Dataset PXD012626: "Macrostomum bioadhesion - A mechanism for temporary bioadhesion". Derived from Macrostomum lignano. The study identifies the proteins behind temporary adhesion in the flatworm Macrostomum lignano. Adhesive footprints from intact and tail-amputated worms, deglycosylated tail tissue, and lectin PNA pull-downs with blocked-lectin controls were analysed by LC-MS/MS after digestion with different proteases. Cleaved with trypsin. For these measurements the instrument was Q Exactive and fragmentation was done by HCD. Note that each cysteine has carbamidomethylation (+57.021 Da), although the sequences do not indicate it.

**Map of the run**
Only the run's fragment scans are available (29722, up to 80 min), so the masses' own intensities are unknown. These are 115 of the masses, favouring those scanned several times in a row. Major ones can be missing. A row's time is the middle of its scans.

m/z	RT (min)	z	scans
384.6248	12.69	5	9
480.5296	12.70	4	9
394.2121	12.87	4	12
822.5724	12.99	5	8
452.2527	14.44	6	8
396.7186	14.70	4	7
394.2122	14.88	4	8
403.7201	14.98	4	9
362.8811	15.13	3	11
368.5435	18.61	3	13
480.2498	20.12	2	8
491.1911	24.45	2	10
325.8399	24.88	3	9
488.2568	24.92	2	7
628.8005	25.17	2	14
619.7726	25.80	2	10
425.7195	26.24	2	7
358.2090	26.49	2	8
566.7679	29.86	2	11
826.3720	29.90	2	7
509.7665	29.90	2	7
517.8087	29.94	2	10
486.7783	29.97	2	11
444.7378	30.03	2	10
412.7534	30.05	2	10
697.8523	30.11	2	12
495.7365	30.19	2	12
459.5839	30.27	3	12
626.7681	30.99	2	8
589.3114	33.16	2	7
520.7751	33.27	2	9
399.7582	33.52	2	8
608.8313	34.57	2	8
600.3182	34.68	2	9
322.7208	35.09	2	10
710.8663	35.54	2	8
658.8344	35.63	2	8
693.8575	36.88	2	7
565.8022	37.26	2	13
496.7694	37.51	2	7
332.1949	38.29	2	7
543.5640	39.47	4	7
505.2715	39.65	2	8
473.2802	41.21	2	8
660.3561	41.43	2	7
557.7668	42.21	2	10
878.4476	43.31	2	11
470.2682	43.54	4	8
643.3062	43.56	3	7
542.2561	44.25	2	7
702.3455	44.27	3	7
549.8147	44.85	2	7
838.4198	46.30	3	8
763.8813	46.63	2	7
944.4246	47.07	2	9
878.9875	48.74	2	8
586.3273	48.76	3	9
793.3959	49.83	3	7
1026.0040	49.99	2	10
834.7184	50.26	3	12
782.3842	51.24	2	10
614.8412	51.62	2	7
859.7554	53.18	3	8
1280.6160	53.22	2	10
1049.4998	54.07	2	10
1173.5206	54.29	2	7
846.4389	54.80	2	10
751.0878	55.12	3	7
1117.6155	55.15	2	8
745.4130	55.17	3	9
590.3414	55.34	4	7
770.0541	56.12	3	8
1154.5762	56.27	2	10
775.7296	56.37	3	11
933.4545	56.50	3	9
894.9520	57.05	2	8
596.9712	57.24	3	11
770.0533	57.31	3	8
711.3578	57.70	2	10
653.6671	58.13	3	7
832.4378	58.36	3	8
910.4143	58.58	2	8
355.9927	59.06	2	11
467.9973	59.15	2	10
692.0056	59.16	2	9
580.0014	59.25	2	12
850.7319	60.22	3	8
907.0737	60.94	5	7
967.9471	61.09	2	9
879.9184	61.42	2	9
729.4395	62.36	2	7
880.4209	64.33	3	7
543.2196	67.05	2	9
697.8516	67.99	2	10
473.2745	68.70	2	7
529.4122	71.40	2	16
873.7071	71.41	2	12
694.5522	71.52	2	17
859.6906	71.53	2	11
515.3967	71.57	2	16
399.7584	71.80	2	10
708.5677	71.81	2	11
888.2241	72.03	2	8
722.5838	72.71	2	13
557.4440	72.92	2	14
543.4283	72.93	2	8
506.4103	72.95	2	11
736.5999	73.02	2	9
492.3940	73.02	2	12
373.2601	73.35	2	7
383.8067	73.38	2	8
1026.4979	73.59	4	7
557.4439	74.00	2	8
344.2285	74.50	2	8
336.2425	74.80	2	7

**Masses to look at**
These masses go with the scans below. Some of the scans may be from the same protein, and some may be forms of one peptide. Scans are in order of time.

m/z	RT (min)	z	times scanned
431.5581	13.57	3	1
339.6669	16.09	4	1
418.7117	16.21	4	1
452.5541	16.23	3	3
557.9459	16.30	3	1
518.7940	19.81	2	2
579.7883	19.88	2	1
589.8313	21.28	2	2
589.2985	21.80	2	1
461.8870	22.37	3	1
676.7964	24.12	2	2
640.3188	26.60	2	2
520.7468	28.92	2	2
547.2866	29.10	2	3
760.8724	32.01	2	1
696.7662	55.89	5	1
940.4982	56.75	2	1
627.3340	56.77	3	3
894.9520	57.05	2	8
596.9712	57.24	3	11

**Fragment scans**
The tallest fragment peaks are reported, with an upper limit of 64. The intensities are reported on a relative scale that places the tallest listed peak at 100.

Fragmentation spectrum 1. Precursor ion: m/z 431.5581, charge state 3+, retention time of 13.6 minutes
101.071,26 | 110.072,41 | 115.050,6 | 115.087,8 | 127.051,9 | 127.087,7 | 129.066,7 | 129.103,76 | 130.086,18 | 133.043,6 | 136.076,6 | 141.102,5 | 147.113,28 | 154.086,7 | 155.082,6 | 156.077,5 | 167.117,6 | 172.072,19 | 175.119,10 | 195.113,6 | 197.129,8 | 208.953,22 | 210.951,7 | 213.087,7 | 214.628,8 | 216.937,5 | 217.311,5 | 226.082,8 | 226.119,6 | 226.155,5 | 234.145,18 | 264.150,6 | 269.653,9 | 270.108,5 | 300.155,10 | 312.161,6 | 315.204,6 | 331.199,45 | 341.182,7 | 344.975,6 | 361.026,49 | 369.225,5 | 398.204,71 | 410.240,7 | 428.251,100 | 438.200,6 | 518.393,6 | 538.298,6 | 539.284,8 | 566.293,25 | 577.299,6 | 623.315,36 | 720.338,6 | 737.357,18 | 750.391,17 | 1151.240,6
Putative peptide: KPDGPAGNQPPSK
Confidence in the match: 99%
Competing matches: none found
From: Cyclin-dependent kinase 2-associated protein 2 (BOX15_Mlig005809g1, A0A267FXY2)
Assigned peaks: imm Q (101.071) | internal-GP-28 (127.087) | internal-AG (129.066) | y1-18 (129.103) | y1-17 (130.086) | y1 (147.113) | internal-GP (155.082) | internal-PP-28 (167.117) | internal-GN (172.072) | internal-PP (195.113) | internal-PD (213.087) | y4^2+ (214.628) | internal-QP (226.119) | b2 (226.155) | y2 (234.145) | y5-18^2+ (269.653) | internal-PDG (270.108) | b7^2+ (312.161) | y3 (331.199) | b3 (341.182) | b4 (398.204) | y4-18 (410.240) | y4 (428.251) | internal-PDGPA (438.200) | y5-18 (538.298) | y5-17 (539.284) | b6 (566.293) | b7 (623.315) | b8-17 (720.338) | b8 (737.357)

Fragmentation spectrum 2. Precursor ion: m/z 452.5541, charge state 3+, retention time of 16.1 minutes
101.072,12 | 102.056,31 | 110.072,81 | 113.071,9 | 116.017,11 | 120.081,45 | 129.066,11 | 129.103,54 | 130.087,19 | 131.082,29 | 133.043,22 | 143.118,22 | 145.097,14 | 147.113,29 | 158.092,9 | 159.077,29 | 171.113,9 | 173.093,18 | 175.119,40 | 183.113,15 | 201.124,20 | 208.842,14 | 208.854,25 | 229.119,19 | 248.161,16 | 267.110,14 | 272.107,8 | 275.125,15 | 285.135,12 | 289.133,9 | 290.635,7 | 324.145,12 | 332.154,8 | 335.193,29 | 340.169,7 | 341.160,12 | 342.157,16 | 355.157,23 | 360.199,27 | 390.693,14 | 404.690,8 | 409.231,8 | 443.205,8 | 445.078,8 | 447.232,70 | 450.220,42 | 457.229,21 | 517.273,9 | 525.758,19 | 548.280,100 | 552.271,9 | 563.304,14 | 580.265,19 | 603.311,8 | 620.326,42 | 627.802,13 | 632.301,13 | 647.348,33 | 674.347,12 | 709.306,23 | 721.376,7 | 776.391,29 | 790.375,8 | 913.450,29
Putative peptide: TGFHHEVTSGQR
Confidence in the match: 99%
Competing matches: none found
From: RRM domain-containing protein (BOX15_Mlig021199g1, A0A267FLS7)
Assigned peaks: imm Q (101.072) | imm E (102.056) | imm H (110.072) | imm F (120.081) | a2 (131.082) | y1-17 (158.092) | b2 (159.077) | y1 (175.119) | internal-VT-18 (183.113) | internal-VT (201.124) | internal-EV (229.119) | internal-HE (267.110) | internal-HH (275.125) | internal-FH (285.135) | b5^2+ (290.635) | internal-GFH (342.157) | b6^2+ (355.157) | y3 (360.199) | b7^2+ (404.690) | b4 (443.205) | y4 (447.232) | y8^2+ (457.229) | y9^2+ (525.758) | y5 (548.280) | a5 (552.271) | b5 (580.265) | y11^2+ (627.802) | y6 (647.348) | b6 (709.306) | y7 (776.391) | y8 (913.450)

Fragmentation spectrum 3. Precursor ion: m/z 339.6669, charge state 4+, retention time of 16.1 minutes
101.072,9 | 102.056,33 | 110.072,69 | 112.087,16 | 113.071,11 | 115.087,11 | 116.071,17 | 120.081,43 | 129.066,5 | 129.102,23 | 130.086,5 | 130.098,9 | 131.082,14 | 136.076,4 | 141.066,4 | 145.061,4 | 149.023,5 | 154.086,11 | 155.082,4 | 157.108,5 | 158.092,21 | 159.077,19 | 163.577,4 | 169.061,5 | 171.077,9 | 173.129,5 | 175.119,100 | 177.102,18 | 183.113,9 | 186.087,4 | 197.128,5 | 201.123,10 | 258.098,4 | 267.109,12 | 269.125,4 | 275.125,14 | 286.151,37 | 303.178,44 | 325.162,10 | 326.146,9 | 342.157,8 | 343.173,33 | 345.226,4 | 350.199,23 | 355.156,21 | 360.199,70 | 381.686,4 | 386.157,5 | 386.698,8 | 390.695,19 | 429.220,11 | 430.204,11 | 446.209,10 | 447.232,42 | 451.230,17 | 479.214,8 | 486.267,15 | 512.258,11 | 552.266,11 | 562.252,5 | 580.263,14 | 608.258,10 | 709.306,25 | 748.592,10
Same neutral mass as scan 2, at another charge and at about the same time. The peaks in common include scan 2's b2, b5, b6, b6^2+, y1, y3 and y4.
Putative peptide: TGFHHEVTSGQR
Confidence in the match: 99%
Competing matches: none found
From: RRM domain-containing protein (BOX15_Mlig021199g1, A0A267FLS7)
Assigned peaks: imm Q (101.072) | imm E (102.056) | imm H (110.072) | imm R-17 (112.087) | imm F (120.081) | a2 (131.082) | b2-18 (141.066) | internal-SG (145.061) | y1-18 (157.108) | y1-17 (158.092) | b2 (159.077) | internal-VT-28 (173.129) | y1 (175.119) | internal-VT-18 (183.113) | internal-GQ (186.087) | internal-VT (201.123) | internal-HE (267.109) | internal-HH (275.125) | y2-17 (286.151) | y2 (303.178) | internal-GFH (342.157) | y3-17 (343.173) | b6^2+ (355.156) | y3 (360.199) | y4-18 (429.220) | y4-17 (430.204) | b8-18^2+ (446.209) | y4 (447.232) | internal-GFHH (479.214) | a5 (552.266) | b5-18 (562.252) | b5 (580.263) | b6 (709.306)

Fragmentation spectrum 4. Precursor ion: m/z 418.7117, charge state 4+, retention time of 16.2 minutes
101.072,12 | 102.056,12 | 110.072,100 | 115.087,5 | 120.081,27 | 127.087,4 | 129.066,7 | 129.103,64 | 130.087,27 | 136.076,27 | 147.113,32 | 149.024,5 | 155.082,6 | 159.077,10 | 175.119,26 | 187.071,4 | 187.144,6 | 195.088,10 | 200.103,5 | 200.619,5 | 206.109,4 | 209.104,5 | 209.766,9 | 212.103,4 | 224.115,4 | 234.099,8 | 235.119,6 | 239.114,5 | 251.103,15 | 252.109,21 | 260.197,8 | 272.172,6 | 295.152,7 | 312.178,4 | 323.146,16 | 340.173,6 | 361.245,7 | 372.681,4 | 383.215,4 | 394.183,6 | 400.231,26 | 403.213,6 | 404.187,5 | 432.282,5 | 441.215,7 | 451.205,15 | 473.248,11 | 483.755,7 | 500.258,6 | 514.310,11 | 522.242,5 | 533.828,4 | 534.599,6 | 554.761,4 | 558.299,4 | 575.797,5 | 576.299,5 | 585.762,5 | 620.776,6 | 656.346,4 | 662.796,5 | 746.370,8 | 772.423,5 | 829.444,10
Putative peptide: AGGHAQPSHGPNEATIK
Confidence in the match: 99%
Competing matches: none found
From: RRM domain-containing protein (BOX15_Mlig021199g1, A0A267FLS7)
Assigned peaks: a2 (101.072) | imm E (102.056) | imm H (110.072) | b2 (129.066) | y1-18 (129.103) | y1-17 (130.087) | y1 (147.113) | internal-GGH (252.109) | y2 (260.197) | a4 (295.152) | b4 (323.146) | y3 (361.245) | b5 (394.183) | y4 (432.282) | y9^2+ (483.755) | b6 (522.242) | y11^2+ (575.797) | y11^2+ 13C (576.299) | b13^2+ (620.776) | y7 (772.423) | y8 (829.444)

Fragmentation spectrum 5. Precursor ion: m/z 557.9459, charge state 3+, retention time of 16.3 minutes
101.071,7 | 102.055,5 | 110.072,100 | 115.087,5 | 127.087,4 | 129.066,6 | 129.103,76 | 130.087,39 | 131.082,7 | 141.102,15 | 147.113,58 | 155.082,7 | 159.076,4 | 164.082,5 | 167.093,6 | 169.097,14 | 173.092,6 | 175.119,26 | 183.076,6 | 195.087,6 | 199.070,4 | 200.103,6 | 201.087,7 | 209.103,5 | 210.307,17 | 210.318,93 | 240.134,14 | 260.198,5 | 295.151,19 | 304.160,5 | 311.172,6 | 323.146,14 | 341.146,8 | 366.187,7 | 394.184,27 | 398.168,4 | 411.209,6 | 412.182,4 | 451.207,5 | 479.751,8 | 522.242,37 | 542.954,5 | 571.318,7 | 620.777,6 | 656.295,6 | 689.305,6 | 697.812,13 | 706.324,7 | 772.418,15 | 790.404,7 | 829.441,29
Same neutral mass as scan 4, in a different charge state and at about the same time. Shared peaks include that scan's b4, b5, b6, b13^2+, y1, y2, y7 and y8.
Putative peptide: AGGHAQPSHGPNEATIK
Confidence in the match: 99%
Competing matches: none found
From: RRM domain-containing protein (BOX15_Mlig021199g1, A0A267FLS7)
Assigned peaks: a2 (101.071) | imm E (102.055) | imm H (110.072) | internal-GP-28 (127.087) | b2 (129.066) | y1-18 (129.103) | y1-17 (130.087) | y1 (147.113) | internal-GP (155.082) | internal-GH-28 (167.093) | internal-AT (173.092) | internal-EA-18 (183.076) | internal-GH (195.087) | internal-AQ (200.103) | internal-EA (201.087) | internal-HA (209.103) | y2 (260.198) | a4 (295.151) | b4 (323.146) | internal-PNE (341.146) | a5 (366.187) | b5 (394.184) | internal-GPNE (398.168) | internal-PNEA (412.182) | b6 (522.242) | b13^2+ (620.777) | b14^2+ (656.295) | b8-17 (689.305) | b15-18^2+ (697.812) | b8 (706.324) | y7 (772.418) | y8 (829.441)

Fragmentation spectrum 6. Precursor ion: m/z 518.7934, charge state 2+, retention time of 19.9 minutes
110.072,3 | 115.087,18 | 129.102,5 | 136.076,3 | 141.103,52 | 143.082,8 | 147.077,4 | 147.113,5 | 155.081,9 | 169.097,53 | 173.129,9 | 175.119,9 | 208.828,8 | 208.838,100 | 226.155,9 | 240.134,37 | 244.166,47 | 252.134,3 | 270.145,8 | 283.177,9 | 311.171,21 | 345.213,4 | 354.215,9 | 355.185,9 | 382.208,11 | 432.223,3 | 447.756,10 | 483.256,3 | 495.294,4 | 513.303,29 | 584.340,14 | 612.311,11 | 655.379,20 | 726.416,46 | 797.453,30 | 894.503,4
Putative peptide: AAPAAAAPATPK
Confidence in the match: 99%
Competing matches: none found
From: H15 domain-containing protein (A0A1I8IAY8)
Assigned peaks: a2 (115.087) | y1-18 (129.102) | internal-AP-28 (141.103) | b2 (143.082) | y1 (147.113) | internal-AP (169.097) | y2-18 (226.155) | b3 (240.134) | y2 (244.166) | internal-PAT-18 (252.134) | internal-PAT (270.145) | a4 (283.177) | b4 (311.171) | y3 (345.213) | a5 (354.215) | b5 (382.208) | y10^2+ (447.756) | y5-18 (495.294) | y5 (513.303) | y6 (584.340) | y7 (655.379) | y8 (726.416) | y9 (797.453) | y10 (894.503)

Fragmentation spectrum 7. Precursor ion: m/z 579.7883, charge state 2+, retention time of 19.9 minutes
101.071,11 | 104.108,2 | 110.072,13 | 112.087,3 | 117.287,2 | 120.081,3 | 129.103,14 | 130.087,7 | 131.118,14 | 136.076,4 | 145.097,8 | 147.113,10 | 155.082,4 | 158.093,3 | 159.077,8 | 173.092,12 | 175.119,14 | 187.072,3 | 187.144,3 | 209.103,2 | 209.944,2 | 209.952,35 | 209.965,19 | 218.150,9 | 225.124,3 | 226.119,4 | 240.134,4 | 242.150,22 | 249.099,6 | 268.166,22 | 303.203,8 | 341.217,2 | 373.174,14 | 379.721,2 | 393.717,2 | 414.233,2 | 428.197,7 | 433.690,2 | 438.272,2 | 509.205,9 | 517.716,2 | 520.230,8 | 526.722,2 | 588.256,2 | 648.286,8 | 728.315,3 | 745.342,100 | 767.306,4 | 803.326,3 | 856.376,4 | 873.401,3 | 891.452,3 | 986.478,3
Putative peptide: ATLQPGAGQCR
Confidence in the match: 99%
Competing matches: none found
From: Glyoxalase domain-containing protein 4 (A0A1I8IK83)
Assigned peaks: imm Q (101.071) | imm R-17 (112.087) | a2 (145.097) | b2-18 (155.082) | y1-17 (158.093) | b2 (173.092) | y1 (175.119) | internal-QP (226.119) | internal-LQ (242.150) | b3-18 (268.166) | y7^2+ (373.174) | b4 (414.233) | y4 (520.230) | y6 (648.286) | y7-17 (728.315) | y7 (745.342) | y8-17 (856.376) | y8 (873.401) | y9 (986.478)

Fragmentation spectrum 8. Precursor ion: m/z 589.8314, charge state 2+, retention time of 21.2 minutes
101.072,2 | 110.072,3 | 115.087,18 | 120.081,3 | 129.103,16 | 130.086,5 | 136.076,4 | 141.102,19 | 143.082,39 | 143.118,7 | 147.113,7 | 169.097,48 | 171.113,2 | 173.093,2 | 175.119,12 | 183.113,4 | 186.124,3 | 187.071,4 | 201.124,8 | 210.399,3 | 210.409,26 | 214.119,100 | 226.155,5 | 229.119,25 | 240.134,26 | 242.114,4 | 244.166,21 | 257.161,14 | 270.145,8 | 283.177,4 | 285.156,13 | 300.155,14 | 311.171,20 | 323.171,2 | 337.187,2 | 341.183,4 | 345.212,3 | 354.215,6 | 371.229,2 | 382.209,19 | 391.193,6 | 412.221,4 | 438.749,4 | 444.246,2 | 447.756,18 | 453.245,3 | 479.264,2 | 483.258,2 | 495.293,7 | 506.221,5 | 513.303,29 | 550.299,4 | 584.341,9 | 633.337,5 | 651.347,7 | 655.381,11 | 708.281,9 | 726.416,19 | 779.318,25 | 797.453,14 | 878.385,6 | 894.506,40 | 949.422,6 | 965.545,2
Against scan 6, the neutral mass is about 142.08 Da heavier. Recurring here: scan 6's y3, y5, y6, y7, y8, y9, y10 and y10^2+. Shifted by that mass: that scan's b3 to 382.209 (b5 here), b4 to 453.245 (b6 here).
Putative peptide: AAAAPAAAAPATPK
Confidence in the match: 99%
Competing matches: none found
From: H15 domain-containing protein (A0A1I8IAY8)
Assigned peaks: a2 (115.087) | y1-18 (129.103) | y1-17 (130.086) | internal-AP-28 (141.102) | b2 (143.082) | y1 (147.113) | internal-AP (169.097) | internal-AT (173.093) | a3 (186.124) | b3 (214.119) | y2-18 (226.155) | internal-AAP (240.134) | y2 (244.166) | a4 (257.161) | internal-PAT (270.145) | b4 (285.156) | internal-AAAP (311.171) | internal-APAT (341.183) | y3 (345.212) | a5 (354.215) | b5 (382.209) | y10-18^2+ (438.749) | y10^2+ (447.756) | b6 (453.245) | internal-PAAAAP (479.264) | y5-18 (495.293) | y5 (513.303) | y6 (584.341) | y7 (655.381) | y8 (726.416) | y9 (797.453) | y10 (894.506) | y11 (965.545)

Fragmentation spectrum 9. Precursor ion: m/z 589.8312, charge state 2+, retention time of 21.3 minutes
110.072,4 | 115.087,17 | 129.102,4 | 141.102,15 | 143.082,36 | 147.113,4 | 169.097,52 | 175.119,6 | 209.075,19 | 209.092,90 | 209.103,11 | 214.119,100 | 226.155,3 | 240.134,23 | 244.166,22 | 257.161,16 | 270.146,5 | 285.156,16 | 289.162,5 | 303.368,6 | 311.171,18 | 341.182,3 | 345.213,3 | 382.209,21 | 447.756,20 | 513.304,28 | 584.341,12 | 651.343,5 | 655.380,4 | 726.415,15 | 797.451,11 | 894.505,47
The same precursor as scan 8 and at about the same time. The peaks in common include that scan's y3, y5, y6, y7, y8, y9, y10 and y10^2+.
Putative peptide: AAAAPAAAAPATPK
Confidence in the match: 99%
Competing matches: none found
From: H15 domain-containing protein (A0A1I8IAY8)
Assigned peaks: a2 (115.087) | y1-18 (129.102) | internal-AP-28 (141.102) | b2 (143.082) | y1 (147.113) | internal-AP (169.097) | b3 (214.119) | y2-18 (226.155) | internal-AAP (240.134) | y2 (244.166) | a4 (257.161) | internal-PAT (270.146) | b4 (285.156) | internal-AAAP (311.171) | internal-APAT (341.182) | y3 (345.213) | b5 (382.209) | y10^2+ (447.756) | y5 (513.304) | y6 (584.341) | y7 (655.380) | y8 (726.415) | y9 (797.451) | y10 (894.505)

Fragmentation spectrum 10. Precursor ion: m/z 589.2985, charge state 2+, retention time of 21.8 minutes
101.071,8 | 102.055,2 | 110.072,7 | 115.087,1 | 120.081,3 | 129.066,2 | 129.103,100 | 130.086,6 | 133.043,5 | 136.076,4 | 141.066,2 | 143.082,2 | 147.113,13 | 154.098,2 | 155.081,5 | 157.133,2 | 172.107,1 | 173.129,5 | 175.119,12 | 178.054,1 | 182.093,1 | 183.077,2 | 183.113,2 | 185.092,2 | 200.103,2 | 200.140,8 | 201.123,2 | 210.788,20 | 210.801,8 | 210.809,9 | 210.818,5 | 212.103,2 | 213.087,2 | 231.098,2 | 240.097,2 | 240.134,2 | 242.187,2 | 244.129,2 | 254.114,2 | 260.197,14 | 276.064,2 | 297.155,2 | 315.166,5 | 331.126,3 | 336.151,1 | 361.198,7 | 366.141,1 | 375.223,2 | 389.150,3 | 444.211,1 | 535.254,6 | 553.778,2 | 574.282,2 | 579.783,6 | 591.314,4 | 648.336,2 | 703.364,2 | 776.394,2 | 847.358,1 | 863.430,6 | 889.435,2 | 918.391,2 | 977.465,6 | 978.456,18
Putative peptide: AKDSQICDLK
Confidence in the match: 99%
Competing matches: none found
From: Mesencephalic astrocyte-derived neurotrophic factor homolog (A0A1I8HMC0)
Assigned peaks: imm Q (101.071) | y1-18 (129.103) | y1-17 (130.086) | imm C(cam) (133.043) | y1 (147.113) | b2-17 (183.113) | b2 (200.140) | y2-18 (242.187) | y2 (260.197) | b3-18 (297.155) | b3 (315.166) | internal-DSQ (331.126) | y3 (375.223) | internal-ICD (389.150) | internal-DSQI (444.211) | y4 (535.254) | y9^2+ (553.778) | y5 (648.336) | y6 (776.394) | y7 (863.430) | b8 (918.391) | y8 (978.456)

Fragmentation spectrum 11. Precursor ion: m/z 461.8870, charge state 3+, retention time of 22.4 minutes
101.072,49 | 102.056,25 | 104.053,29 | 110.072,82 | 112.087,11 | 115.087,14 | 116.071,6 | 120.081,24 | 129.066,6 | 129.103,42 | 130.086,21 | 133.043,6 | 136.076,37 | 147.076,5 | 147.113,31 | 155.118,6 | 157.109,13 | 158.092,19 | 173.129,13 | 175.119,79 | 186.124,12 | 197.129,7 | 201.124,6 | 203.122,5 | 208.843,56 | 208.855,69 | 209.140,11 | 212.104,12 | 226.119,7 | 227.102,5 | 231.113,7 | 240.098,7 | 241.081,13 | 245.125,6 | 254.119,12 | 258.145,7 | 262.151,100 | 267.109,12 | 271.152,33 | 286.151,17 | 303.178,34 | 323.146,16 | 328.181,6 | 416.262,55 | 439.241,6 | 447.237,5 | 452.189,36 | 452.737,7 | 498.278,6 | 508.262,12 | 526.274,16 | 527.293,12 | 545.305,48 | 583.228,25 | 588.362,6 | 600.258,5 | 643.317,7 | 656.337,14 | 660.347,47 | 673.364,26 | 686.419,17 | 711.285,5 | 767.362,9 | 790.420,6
Putative peptide: NAHEMQQELQR
Confidence in the match: 99%
Competing matches: none found
From: MSP domain-containing protein (A0A1I8I184)
Assigned peaks: imm Q (101.072) | imm E (102.056) | imm M (104.053) | imm H (110.072) | imm R-17 (112.087) | y1-18 (157.109) | a2 (158.092) | y1 (175.119) | y2-17 (286.151) | y2 (303.178) | b3 (323.146) | y5-18^2+ (328.181) | y3 (416.262) | b4 (452.189) | y4-18 (527.293) | y4 (545.305) | b5 (583.228) | y5-17 (656.337) | y5 (673.364) | b6 (711.285)

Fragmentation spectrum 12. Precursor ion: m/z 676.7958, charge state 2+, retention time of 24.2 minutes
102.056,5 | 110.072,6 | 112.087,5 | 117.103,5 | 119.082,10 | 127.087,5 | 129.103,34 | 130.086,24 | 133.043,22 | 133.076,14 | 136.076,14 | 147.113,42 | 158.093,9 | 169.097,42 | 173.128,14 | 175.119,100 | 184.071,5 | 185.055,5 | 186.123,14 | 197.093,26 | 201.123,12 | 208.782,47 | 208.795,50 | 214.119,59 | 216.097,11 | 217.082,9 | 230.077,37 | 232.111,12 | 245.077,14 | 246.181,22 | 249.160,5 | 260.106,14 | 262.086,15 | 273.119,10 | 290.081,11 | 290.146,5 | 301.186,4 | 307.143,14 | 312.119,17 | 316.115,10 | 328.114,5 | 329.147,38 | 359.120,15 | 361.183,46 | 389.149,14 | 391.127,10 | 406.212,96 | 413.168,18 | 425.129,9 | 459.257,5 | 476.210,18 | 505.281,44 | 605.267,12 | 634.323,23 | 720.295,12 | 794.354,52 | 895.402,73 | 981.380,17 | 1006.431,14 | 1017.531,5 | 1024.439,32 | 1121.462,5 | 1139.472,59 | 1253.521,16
Putative peptide: VNDETCEVCVK
Confidence in the match: 99%
Competing matches: none found
From: Mesencephalic astrocyte-derived neurotrophic factor homolog (A0A1I8HMC0)
Assigned peaks: imm E (102.056) | y1-18 (129.103) | y1-17 (130.086) | imm C(cam) (133.043) | y1 (147.113) | a2 (186.123) | b2-17 (197.093) | b2 (214.119) | internal-DE-28 (217.082) | internal-ND (230.077) | internal-VC-28 (232.111) | internal-DE (245.077) | y2 (246.181) | internal-VC (260.106) | internal-TC (262.086) | internal-CE (290.081) | b3-17 (312.119) | b3 (329.147) | internal-NDE (359.120) | internal-CEV (389.149) | internal-ETC (391.127) | y3 (406.212) | y4 (505.281) | y5 (634.323) | y6 (794.354) | y7 (895.402) | y8-18 (1006.431) | y8 (1024.439) | y9-18 (1121.462) | y9 (1139.472) | y10 (1253.521)

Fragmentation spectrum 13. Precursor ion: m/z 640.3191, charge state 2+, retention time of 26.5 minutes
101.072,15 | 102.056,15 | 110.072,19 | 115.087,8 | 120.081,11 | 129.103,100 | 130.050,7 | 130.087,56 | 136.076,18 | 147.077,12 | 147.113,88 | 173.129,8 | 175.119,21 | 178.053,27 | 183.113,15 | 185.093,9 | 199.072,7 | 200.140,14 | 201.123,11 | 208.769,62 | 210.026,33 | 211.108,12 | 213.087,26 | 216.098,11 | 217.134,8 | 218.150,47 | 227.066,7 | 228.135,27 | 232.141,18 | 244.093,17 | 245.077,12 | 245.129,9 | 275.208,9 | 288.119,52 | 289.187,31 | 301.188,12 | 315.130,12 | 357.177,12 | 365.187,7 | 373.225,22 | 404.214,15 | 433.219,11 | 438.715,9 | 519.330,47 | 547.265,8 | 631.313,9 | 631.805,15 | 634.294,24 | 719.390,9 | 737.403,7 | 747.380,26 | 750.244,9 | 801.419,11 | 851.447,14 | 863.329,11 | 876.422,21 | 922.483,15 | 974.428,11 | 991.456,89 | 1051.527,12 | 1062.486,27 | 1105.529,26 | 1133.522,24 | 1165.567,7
Putative peptide: RFENSLEDAAK
Confidence in the match: 99%
Competing matches: none found
From: Mesencephalic astrocyte-derived neurotrophic factor homolog (A0A1I8HMC0)
Assigned peaks: imm E (102.056) | imm F (120.081) | y1-18 (129.103) | y1-17 (130.087) | y1 (147.113) | y2-18 (200.140) | y2-17 (201.123) | internal-EN-28 (216.098) | y2 (218.150) | internal-ED-18 (227.066) | internal-EN (244.093) | internal-ED (245.077) | y3 (289.187) | b6-18^2+ (365.187) | y4 (404.214) | b3 (433.219) | b7^2+ (438.715) | b4 (547.265) | prec-18^2+ (631.313) | prec-17^2+ (631.805) | b5 (634.294) | b6 (747.380) | b7 (876.422) | b8-17 (974.428) | b8 (991.456) | b9 (1062.486) | a10 (1105.529) | b10 (1133.522)

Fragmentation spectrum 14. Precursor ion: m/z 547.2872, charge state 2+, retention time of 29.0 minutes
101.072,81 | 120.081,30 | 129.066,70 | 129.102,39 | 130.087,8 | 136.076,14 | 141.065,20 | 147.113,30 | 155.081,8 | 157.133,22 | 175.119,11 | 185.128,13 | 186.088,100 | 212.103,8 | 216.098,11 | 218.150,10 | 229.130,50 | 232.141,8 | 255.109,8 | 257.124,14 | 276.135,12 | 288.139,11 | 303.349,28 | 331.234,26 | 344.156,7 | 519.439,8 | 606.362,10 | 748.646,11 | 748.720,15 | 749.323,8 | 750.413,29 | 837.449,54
Putative peptide: GAGASGSFQLAK
Confidence in the match: 99%
Competing matches: none found
From: H15 domain-containing protein (A0A1I8IAY8)
Assigned peaks: a2 (101.072) | imm F (120.081) | b2 (129.066) | y1-18 (129.102) | y1-17 (130.087) | y1 (147.113) | internal-LA-28 (157.133) | internal-LA (185.128) | b3 (186.088) | internal-GAS (216.098) | y2 (218.150) | a4 (229.130) | b4 (257.124) | internal-FQ (276.135) | y3 (331.234) | b5 (344.156) | y5 (606.362) | y7 (750.413) | y8 (837.449)

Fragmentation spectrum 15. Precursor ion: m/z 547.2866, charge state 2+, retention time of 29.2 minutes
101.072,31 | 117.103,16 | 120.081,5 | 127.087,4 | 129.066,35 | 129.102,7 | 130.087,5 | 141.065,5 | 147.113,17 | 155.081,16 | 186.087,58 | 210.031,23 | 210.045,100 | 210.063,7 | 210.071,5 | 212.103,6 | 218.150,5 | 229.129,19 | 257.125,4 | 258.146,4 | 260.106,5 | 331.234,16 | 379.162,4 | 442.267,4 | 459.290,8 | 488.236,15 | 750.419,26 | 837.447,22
The same precursor as scan 14 and at about the same time. Shared peaks include that scan's b2, b3, b4, y1, y2, y3, y7 and y8.
Putative peptide: GAGASGSFQLAK
Confidence in the match: 99%
Competing matches: none found
From: H15 domain-containing protein (A0A1I8IAY8)
Assigned peaks: a2 (101.072) | imm F (120.081) | b2 (129.066) | y1-18 (129.102) | y1-17 (130.087) | y1 (147.113) | b3 (186.087) | y2 (218.150) | a4 (229.129) | b4 (257.125) | y3 (331.234) | internal-SGSF (379.162) | y4-17 (442.267) | y4 (459.290) | y7 (750.419) | y8 (837.447)

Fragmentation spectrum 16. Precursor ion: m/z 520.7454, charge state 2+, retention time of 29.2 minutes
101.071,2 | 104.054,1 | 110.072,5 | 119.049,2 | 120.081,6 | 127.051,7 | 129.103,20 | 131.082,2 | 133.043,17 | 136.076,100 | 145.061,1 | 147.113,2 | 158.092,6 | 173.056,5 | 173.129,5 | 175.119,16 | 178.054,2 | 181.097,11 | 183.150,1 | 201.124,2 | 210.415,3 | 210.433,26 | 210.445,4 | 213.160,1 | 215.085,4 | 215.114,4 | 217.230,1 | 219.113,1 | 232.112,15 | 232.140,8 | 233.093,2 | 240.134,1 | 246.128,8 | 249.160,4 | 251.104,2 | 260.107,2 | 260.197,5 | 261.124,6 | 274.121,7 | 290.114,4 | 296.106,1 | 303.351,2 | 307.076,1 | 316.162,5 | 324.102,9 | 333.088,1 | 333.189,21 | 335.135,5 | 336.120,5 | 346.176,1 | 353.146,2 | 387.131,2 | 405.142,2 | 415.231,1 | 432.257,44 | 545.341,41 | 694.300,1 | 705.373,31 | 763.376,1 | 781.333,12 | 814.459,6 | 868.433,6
Putative peptide: GDYCIVTGR
Confidence in the match: 99%
Competing matches: none found
From: Nucleoside diphosphate kinase (BOX15_Mlig008873g3, A0A267FLE0)
Assigned peaks: imm C(cam) (133.043) | imm Y (136.076) | a2 (145.061) | y1-17 (158.092) | b2 (173.056) | internal-VT-28 (173.129) | y1 (175.119) | internal-VT (201.124) | internal-IV (213.160) | y2-17 (215.114) | y2 (232.140) | internal-CI-28 (246.128) | internal-CI (274.121) | internal-YC-28 (296.106) | y3-17 (316.162) | internal-YC (324.102) | y3 (333.189) | b3 (336.120) | y4-17 (415.231) | y4 (432.257) | y5 (545.341) | y6 (705.373) | y7 (868.433)

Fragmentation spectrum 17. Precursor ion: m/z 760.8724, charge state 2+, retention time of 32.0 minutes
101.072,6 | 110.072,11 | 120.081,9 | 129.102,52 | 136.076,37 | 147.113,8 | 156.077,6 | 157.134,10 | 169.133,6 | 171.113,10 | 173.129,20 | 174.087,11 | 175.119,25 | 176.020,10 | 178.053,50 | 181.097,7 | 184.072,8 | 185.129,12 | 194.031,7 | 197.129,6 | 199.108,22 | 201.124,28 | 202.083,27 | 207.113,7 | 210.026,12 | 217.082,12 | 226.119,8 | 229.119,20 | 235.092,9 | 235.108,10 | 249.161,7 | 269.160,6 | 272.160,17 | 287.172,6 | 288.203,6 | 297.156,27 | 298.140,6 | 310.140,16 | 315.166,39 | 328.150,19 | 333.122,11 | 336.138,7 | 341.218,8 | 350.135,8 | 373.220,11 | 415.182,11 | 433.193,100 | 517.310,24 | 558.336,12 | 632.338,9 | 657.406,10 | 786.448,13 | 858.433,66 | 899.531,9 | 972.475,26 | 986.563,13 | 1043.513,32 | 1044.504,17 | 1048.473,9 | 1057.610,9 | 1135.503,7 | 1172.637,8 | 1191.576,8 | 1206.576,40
Putative peptide: NSIYANPEDAATVR
Confidence in the match: 99%
Competing matches: none found
From: Microsomal glutathione S-transferase 1 (A0A1I8IWN2)
Assigned peaks: imm Y (136.076) | a2 (174.087) | y1 (175.119) | b2-18 (184.072) | b2 (202.083) | internal-ATV (272.160) | a3 (287.172) | b3-18 (297.156) | b3-17 (298.140) | b3 (315.166) | y5 (517.310) | y6 (632.338) | y8 (858.433) | y9 (972.475) | y10 (1043.513) | y11 (1206.576)

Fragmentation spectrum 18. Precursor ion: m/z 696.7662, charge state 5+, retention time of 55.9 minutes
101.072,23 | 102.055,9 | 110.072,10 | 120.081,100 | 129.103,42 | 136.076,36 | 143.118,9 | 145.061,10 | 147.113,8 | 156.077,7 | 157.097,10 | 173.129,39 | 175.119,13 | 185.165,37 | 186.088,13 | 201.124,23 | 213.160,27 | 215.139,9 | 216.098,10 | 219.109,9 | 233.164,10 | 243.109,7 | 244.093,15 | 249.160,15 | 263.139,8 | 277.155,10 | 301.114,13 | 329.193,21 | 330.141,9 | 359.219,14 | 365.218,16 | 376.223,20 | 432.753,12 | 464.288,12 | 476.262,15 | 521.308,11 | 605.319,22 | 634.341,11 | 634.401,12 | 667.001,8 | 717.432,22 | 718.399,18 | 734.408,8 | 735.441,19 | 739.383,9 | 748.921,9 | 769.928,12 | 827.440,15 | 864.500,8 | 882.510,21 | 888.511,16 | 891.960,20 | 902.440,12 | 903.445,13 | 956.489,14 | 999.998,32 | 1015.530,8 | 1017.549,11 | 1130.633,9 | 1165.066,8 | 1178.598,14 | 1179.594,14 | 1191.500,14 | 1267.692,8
Putative peptide: unassigned

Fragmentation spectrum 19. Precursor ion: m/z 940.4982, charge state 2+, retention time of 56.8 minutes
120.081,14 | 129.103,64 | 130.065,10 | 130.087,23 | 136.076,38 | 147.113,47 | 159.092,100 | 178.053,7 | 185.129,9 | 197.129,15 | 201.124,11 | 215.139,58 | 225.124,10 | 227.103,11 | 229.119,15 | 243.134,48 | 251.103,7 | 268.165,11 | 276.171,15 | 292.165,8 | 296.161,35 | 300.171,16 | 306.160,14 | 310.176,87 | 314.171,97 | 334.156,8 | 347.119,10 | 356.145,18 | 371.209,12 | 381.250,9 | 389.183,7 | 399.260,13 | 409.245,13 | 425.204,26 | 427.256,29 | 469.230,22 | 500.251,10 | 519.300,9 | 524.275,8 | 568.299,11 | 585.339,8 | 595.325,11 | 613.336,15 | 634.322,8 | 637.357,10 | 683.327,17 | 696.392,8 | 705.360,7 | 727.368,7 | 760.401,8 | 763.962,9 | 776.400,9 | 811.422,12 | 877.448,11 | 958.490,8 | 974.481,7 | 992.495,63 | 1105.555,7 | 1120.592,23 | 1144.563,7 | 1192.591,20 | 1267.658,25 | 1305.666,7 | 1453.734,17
Putative peptide: EIALWFKPEELVDYK
Confidence in the match: 99%
Competing matches: none found
From: Nucleoside diphosphate kinase (BOX15_Mlig008873g3, A0A267FLE0)
Assigned peaks: imm F (120.081) | y1-18 (129.103) | y1-17 (130.087) | imm Y (136.076) | y1 (147.113) | imm W (159.092) | internal-IA (185.129) | a2 (215.139) | b2-18 (225.124) | internal-PE (227.103) | b2 (243.134) | internal-FK (276.171) | y2-18 (292.165) | b3-18 (296.161) | internal-LW (300.171) | internal-WF-28 (306.160) | y2 (310.176) | b3 (314.171) | internal-WF (334.156) | internal-PEE (356.145) | internal-ALW (371.209) | a4 (399.260) | b4-18 (409.245) | y3 (425.204) | b4 (427.256) | internal-PEEL (469.230) | y4 (524.275) | internal-PEELV (568.299) | a5 (585.339) | b5-18 (595.325) | b5 (613.336) | y5 (637.357) | internal-PEELVD (683.327) | y11^2+ (727.368) | b6 (760.401) | y8-18 (974.481) | y8 (992.495) | y9 (1120.592) | y10 (1267.658) | y11 (1453.734)

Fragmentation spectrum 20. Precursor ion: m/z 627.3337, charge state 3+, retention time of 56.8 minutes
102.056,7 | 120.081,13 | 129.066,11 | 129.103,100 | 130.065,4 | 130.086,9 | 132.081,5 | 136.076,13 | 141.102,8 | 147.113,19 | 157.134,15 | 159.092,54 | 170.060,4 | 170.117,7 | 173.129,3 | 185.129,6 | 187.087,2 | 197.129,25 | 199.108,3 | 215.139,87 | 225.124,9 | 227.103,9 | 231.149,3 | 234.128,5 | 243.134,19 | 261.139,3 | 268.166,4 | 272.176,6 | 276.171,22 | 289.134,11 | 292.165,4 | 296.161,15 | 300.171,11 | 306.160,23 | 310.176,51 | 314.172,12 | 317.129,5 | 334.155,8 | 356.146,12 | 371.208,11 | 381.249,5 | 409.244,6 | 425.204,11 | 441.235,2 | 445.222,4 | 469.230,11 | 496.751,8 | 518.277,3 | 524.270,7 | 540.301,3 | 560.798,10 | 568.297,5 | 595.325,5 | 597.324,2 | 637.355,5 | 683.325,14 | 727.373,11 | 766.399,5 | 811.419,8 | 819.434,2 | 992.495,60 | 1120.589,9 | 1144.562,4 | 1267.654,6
The same neutral mass as scan 19, in a different charge state and at about the same time. Shared peaks include that scan's y2, y3, y4, y5, y8, y9, y10 and y11^2+.
Putative peptide: EIALWFKPEELVDYK
Confidence in the match: 99%
Competing matches: none found
From: Nucleoside diphosphate kinase (BOX15_Mlig008873g3, A0A267FLE0)
Assigned peaks: a1 (102.056) | imm F (120.081) | y1-18 (129.103) | y1-17 (130.086) | imm Y (136.076) | y1 (147.113) | internal-IA-28 (157.134) | imm W (159.092) | internal-IA (185.129) | internal-PE-28 (199.108) | a2 (215.139) | b2-18 (225.124) | internal-PE (227.103) | b2 (243.134) | internal-LW-28 (272.176) | internal-FK (276.171) | y2-18 (292.165) | b3-18 (296.161) | internal-LW (300.171) | internal-WF-28 (306.160) | y2 (310.176) | b3 (314.172) | internal-WF (334.155) | internal-PEE (356.146) | internal-ALW (371.208) | b4-18 (409.244) | y3 (425.204) | internal-PEEL (469.230) | y8^2+ (496.751) | internal-ALWF (518.277) | y4 (524.270) | y9^2+ (560.798) | internal-PEELV (568.297) | b5-18 (595.325) | y5 (637.355) | internal-PEELVD (683.325) | y11^2+ (727.373) | y6 (766.399) | y13^2+ (819.434) | y8 (992.495) | y9 (1120.589) | y10 (1267.654)

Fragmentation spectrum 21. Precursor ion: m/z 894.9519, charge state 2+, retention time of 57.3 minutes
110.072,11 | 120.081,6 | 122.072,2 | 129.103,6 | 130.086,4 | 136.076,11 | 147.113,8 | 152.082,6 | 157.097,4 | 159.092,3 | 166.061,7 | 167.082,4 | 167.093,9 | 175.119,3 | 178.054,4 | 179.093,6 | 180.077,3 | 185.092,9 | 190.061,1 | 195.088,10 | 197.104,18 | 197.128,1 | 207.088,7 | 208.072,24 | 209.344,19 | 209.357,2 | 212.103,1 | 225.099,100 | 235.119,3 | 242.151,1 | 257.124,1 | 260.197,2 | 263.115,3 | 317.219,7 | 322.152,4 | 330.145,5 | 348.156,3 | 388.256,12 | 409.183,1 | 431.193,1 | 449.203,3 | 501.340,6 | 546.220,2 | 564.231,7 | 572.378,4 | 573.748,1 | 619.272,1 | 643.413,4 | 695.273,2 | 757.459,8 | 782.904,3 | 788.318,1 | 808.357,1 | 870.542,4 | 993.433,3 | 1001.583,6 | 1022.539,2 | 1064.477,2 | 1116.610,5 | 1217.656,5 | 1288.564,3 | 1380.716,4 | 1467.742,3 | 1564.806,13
Putative peptide: SHPSYTDMINAAIAGLK
Confidence in the match: 99%
Competing matches: none found
From: H15 domain-containing protein (A0A1I8IAY8)
Assigned peaks: imm H (110.072) | y1-18 (129.103) | y1-17 (130.086) | imm Y (136.076) | y1 (147.113) | internal-PS-28 (157.097) | internal-PS-18 (167.082) | internal-PS (185.092) | a2 (197.104) | b2-18 (207.088) | b2 (225.099) | internal-HP (235.119) | internal-IAG (242.151) | internal-NAA (257.124) | y2 (260.197) | y3 (317.219) | b3 (322.152) | internal-PSY-18 (330.145) | internal-PSY (348.156) | y4 (388.256) | b4 (409.183) | internal-PSYT (449.203) | y5 (501.340) | internal-PSYTD (564.231) | y6 (572.378) | b10^2+ (573.748) | y7 (643.413) | internal-PSYTDM (695.273) | y8 (757.459) | y15^2+ (782.904) | b7 (788.318) | y9 (870.542) | y10 (1001.583) | y11 (1116.610) | y12 (1217.656) | b12 (1288.564) | y13 (1380.716) | y14 (1467.742) | y15 (1564.806)

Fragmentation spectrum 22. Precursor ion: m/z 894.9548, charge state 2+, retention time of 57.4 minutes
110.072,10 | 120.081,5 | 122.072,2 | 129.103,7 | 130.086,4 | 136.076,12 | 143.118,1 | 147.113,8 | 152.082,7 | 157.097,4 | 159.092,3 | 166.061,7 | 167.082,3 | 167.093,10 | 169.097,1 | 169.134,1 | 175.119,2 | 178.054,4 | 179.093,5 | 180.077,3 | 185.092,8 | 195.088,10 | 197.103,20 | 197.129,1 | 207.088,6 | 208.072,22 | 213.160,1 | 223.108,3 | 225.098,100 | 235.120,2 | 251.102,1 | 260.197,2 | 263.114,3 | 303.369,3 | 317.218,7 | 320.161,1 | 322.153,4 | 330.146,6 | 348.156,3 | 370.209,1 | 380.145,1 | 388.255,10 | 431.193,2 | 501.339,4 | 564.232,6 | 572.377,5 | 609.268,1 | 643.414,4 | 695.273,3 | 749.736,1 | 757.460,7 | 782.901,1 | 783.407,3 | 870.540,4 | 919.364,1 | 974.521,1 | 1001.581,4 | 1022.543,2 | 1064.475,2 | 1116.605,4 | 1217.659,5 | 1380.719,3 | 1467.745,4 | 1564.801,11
The same precursor as scan 21 and at about the same time. Recurring here: scan 21's y9, y10, y11, y12, y13, y14, y15 and y15^2+.
Putative peptide: SHPSYTDMINAAIAGLK
Confidence in the match: 99%
Competing matches: none found
From: H15 domain-containing protein (A0A1I8IAY8)
Assigned peaks: imm H (110.072) | y1-18 (129.103) | y1-17 (130.086) | imm Y (136.076) | y1 (147.113) | internal-PS-28 (157.097) | internal-PS-18 (167.082) | internal-PS (185.092) | a2 (197.103) | b2-18 (207.088) | internal-SY-28 (223.108) | b2 (225.098) | internal-HP (235.120) | internal-SY (251.102) | y2 (260.197) | y3 (317.218) | b3 (322.153) | internal-PSY-18 (330.146) | internal-PSY (348.156) | internal-INAA (370.209) | internal-YTD (380.145) | y4 (388.255) | y5 (501.339) | internal-PSYTD (564.232) | y6 (572.377) | b11^2+ (609.268) | y7 (643.414) | internal-PSYTDM (695.273) | y8 (757.460) | y15^2+ (782.901) | y9 (870.540) | b8 (919.364) | y10 (1001.581) | y11 (1116.605) | y12 (1217.659) | y13 (1380.719) | y14 (1467.745) | y15 (1564.801)

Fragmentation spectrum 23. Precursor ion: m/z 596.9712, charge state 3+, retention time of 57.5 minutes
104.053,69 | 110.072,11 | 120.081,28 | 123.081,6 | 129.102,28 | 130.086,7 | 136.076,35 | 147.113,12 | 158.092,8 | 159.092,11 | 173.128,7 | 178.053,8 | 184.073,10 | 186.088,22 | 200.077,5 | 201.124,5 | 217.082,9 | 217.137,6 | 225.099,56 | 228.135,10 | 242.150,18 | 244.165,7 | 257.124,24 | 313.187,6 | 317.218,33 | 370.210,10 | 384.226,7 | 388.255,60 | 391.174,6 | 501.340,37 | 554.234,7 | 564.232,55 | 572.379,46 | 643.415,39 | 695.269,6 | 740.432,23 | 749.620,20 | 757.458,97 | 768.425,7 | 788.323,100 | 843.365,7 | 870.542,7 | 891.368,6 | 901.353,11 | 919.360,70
Same neutral mass as scan 21, at another charge and at about the same time. The peaks in common include scan 21's y1, y3, y4, y5, y6, y7, y8 and y9.
Putative peptide: SHPSYTDMINAAIAGLK
Confidence in the match: 99%
Competing matches: none found
From: H15 domain-containing protein (A0A1I8IAY8)
Assigned peaks: imm M (104.053) | imm H (110.072) | y1-18 (129.102) | y1-17 (130.086) | imm Y (136.076) | y1 (147.113) | internal-NA-28 (158.092) | internal-NA (186.088) | internal-TD (217.082) | b2 (225.099) | internal-IN (228.135) | internal-IAG (242.150) | internal-NAA (257.124) | internal-AIAG (313.187) | y3 (317.218) | internal-INAA (370.210) | y4 (388.255) | b4-18 (391.174) | y5 (501.340) | b5-18 (554.234) | internal-PSYTD (564.232) | y6 (572.379) | y7 (643.415) | internal-PSYTDM (695.269) | y8-17 (740.432) | y8 (757.458) | b7 (788.323) | y9 (870.542) | a8 (891.368) | b8-18 (901.353) | b8 (919.360)

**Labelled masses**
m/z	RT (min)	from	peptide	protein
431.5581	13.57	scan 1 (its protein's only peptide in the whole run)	KPDGPAGNQPPSK	Cyclin-dependent kinase 2-associated protein 2 (A0A267FXY2) (rests on one peptide)
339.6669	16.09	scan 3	TGFHHEVTSGQR	RRM domain-containing protein (A0A267FLS7)
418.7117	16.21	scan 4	AGGHAQPSHGPNEATIK	RRM domain-containing protein (A0A267FLS7)
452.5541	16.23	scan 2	TGFHHEVTSGQR	RRM domain-containing protein (A0A267FLS7)
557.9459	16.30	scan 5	AGGHAQPSHGPNEATIK	RRM domain-containing protein (A0A267FLS7)
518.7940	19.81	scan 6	AAPAAAAPATPK	H15 domain-containing protein (A0A1I8IAY8)
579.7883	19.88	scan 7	ATLQPGAGQCR	Glyoxalase domain-containing protein 4 (A0A1I8IK83)
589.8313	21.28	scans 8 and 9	AAAAPAAAAPATPK	H15 domain-containing protein (A0A1I8IAY8)
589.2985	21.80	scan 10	AKDSQICDLK	Mesencephalic astrocyte-derived neurotrophic factor homolog (A0A1I8HMC0)
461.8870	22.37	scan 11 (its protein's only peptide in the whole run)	NAHEMQQELQR	MSP domain-containing protein (A0A1I8I184) (rests on one peptide)
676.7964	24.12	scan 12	VNDETCEVCVK	Mesencephalic astrocyte-derived neurotrophic factor homolog (A0A1I8HMC0)
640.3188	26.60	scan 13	RFENSLEDAAK	Mesencephalic astrocyte-derived neurotrophic factor homolog (A0A1I8HMC0)
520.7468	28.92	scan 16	GDYCIVTGR	Nucleoside diphosphate kinase (A0A267FLE0)
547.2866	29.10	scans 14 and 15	GAGASGSFQLAK	H15 domain-containing protein (A0A1I8IAY8)
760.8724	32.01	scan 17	NSIYANPEDAATVR	Microsomal glutathione S-transferase 1 (A0A1I8IWN2)
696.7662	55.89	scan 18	unassigned	-
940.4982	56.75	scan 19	EIALWFKPEELVDYK	Nucleoside diphosphate kinase (A0A267FLE0)
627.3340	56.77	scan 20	EIALWFKPEELVDYK	Nucleoside diphosphate kinase (A0A267FLE0)
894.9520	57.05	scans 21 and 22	SHPSYTDMINAAIAGLK	H15 domain-containing protein (A0A1I8IAY8)
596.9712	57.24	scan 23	SHPSYTDMINAAIAGLK	H15 domain-containing protein (A0A1I8IAY8)

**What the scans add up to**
- Scans 2, 3, 4 and 5: 2 peptides of RRM domain-containing protein (BOX15_Mlig021199g1, A0A267FLS7). These scans cover residues 253-269 and 275-286 of its 779 residues.
- Scans 6, 8, 9, 14, 15, 21, 22 and 23: 4 peptides of H15 domain-containing protein (A0A1I8IAY8). These scans cover residues 24-40, 88-99 and 184-197 of its 776 residues.
- Scans 10, 12 and 13: 3 peptides of Mesencephalic astrocyte-derived neurotrophic factor homolog (A0A1I8HMC0). These scans cover residues 20-30, 34-44 and 105-114 of its 177 residues.
- Scans 16, 19 and 20: 2 peptides of Nucleoside diphosphate kinase (BOX15_Mlig008873g3, A0A267FLE0). These scans cover residues 111-119 and 134-148 of its 157 residues.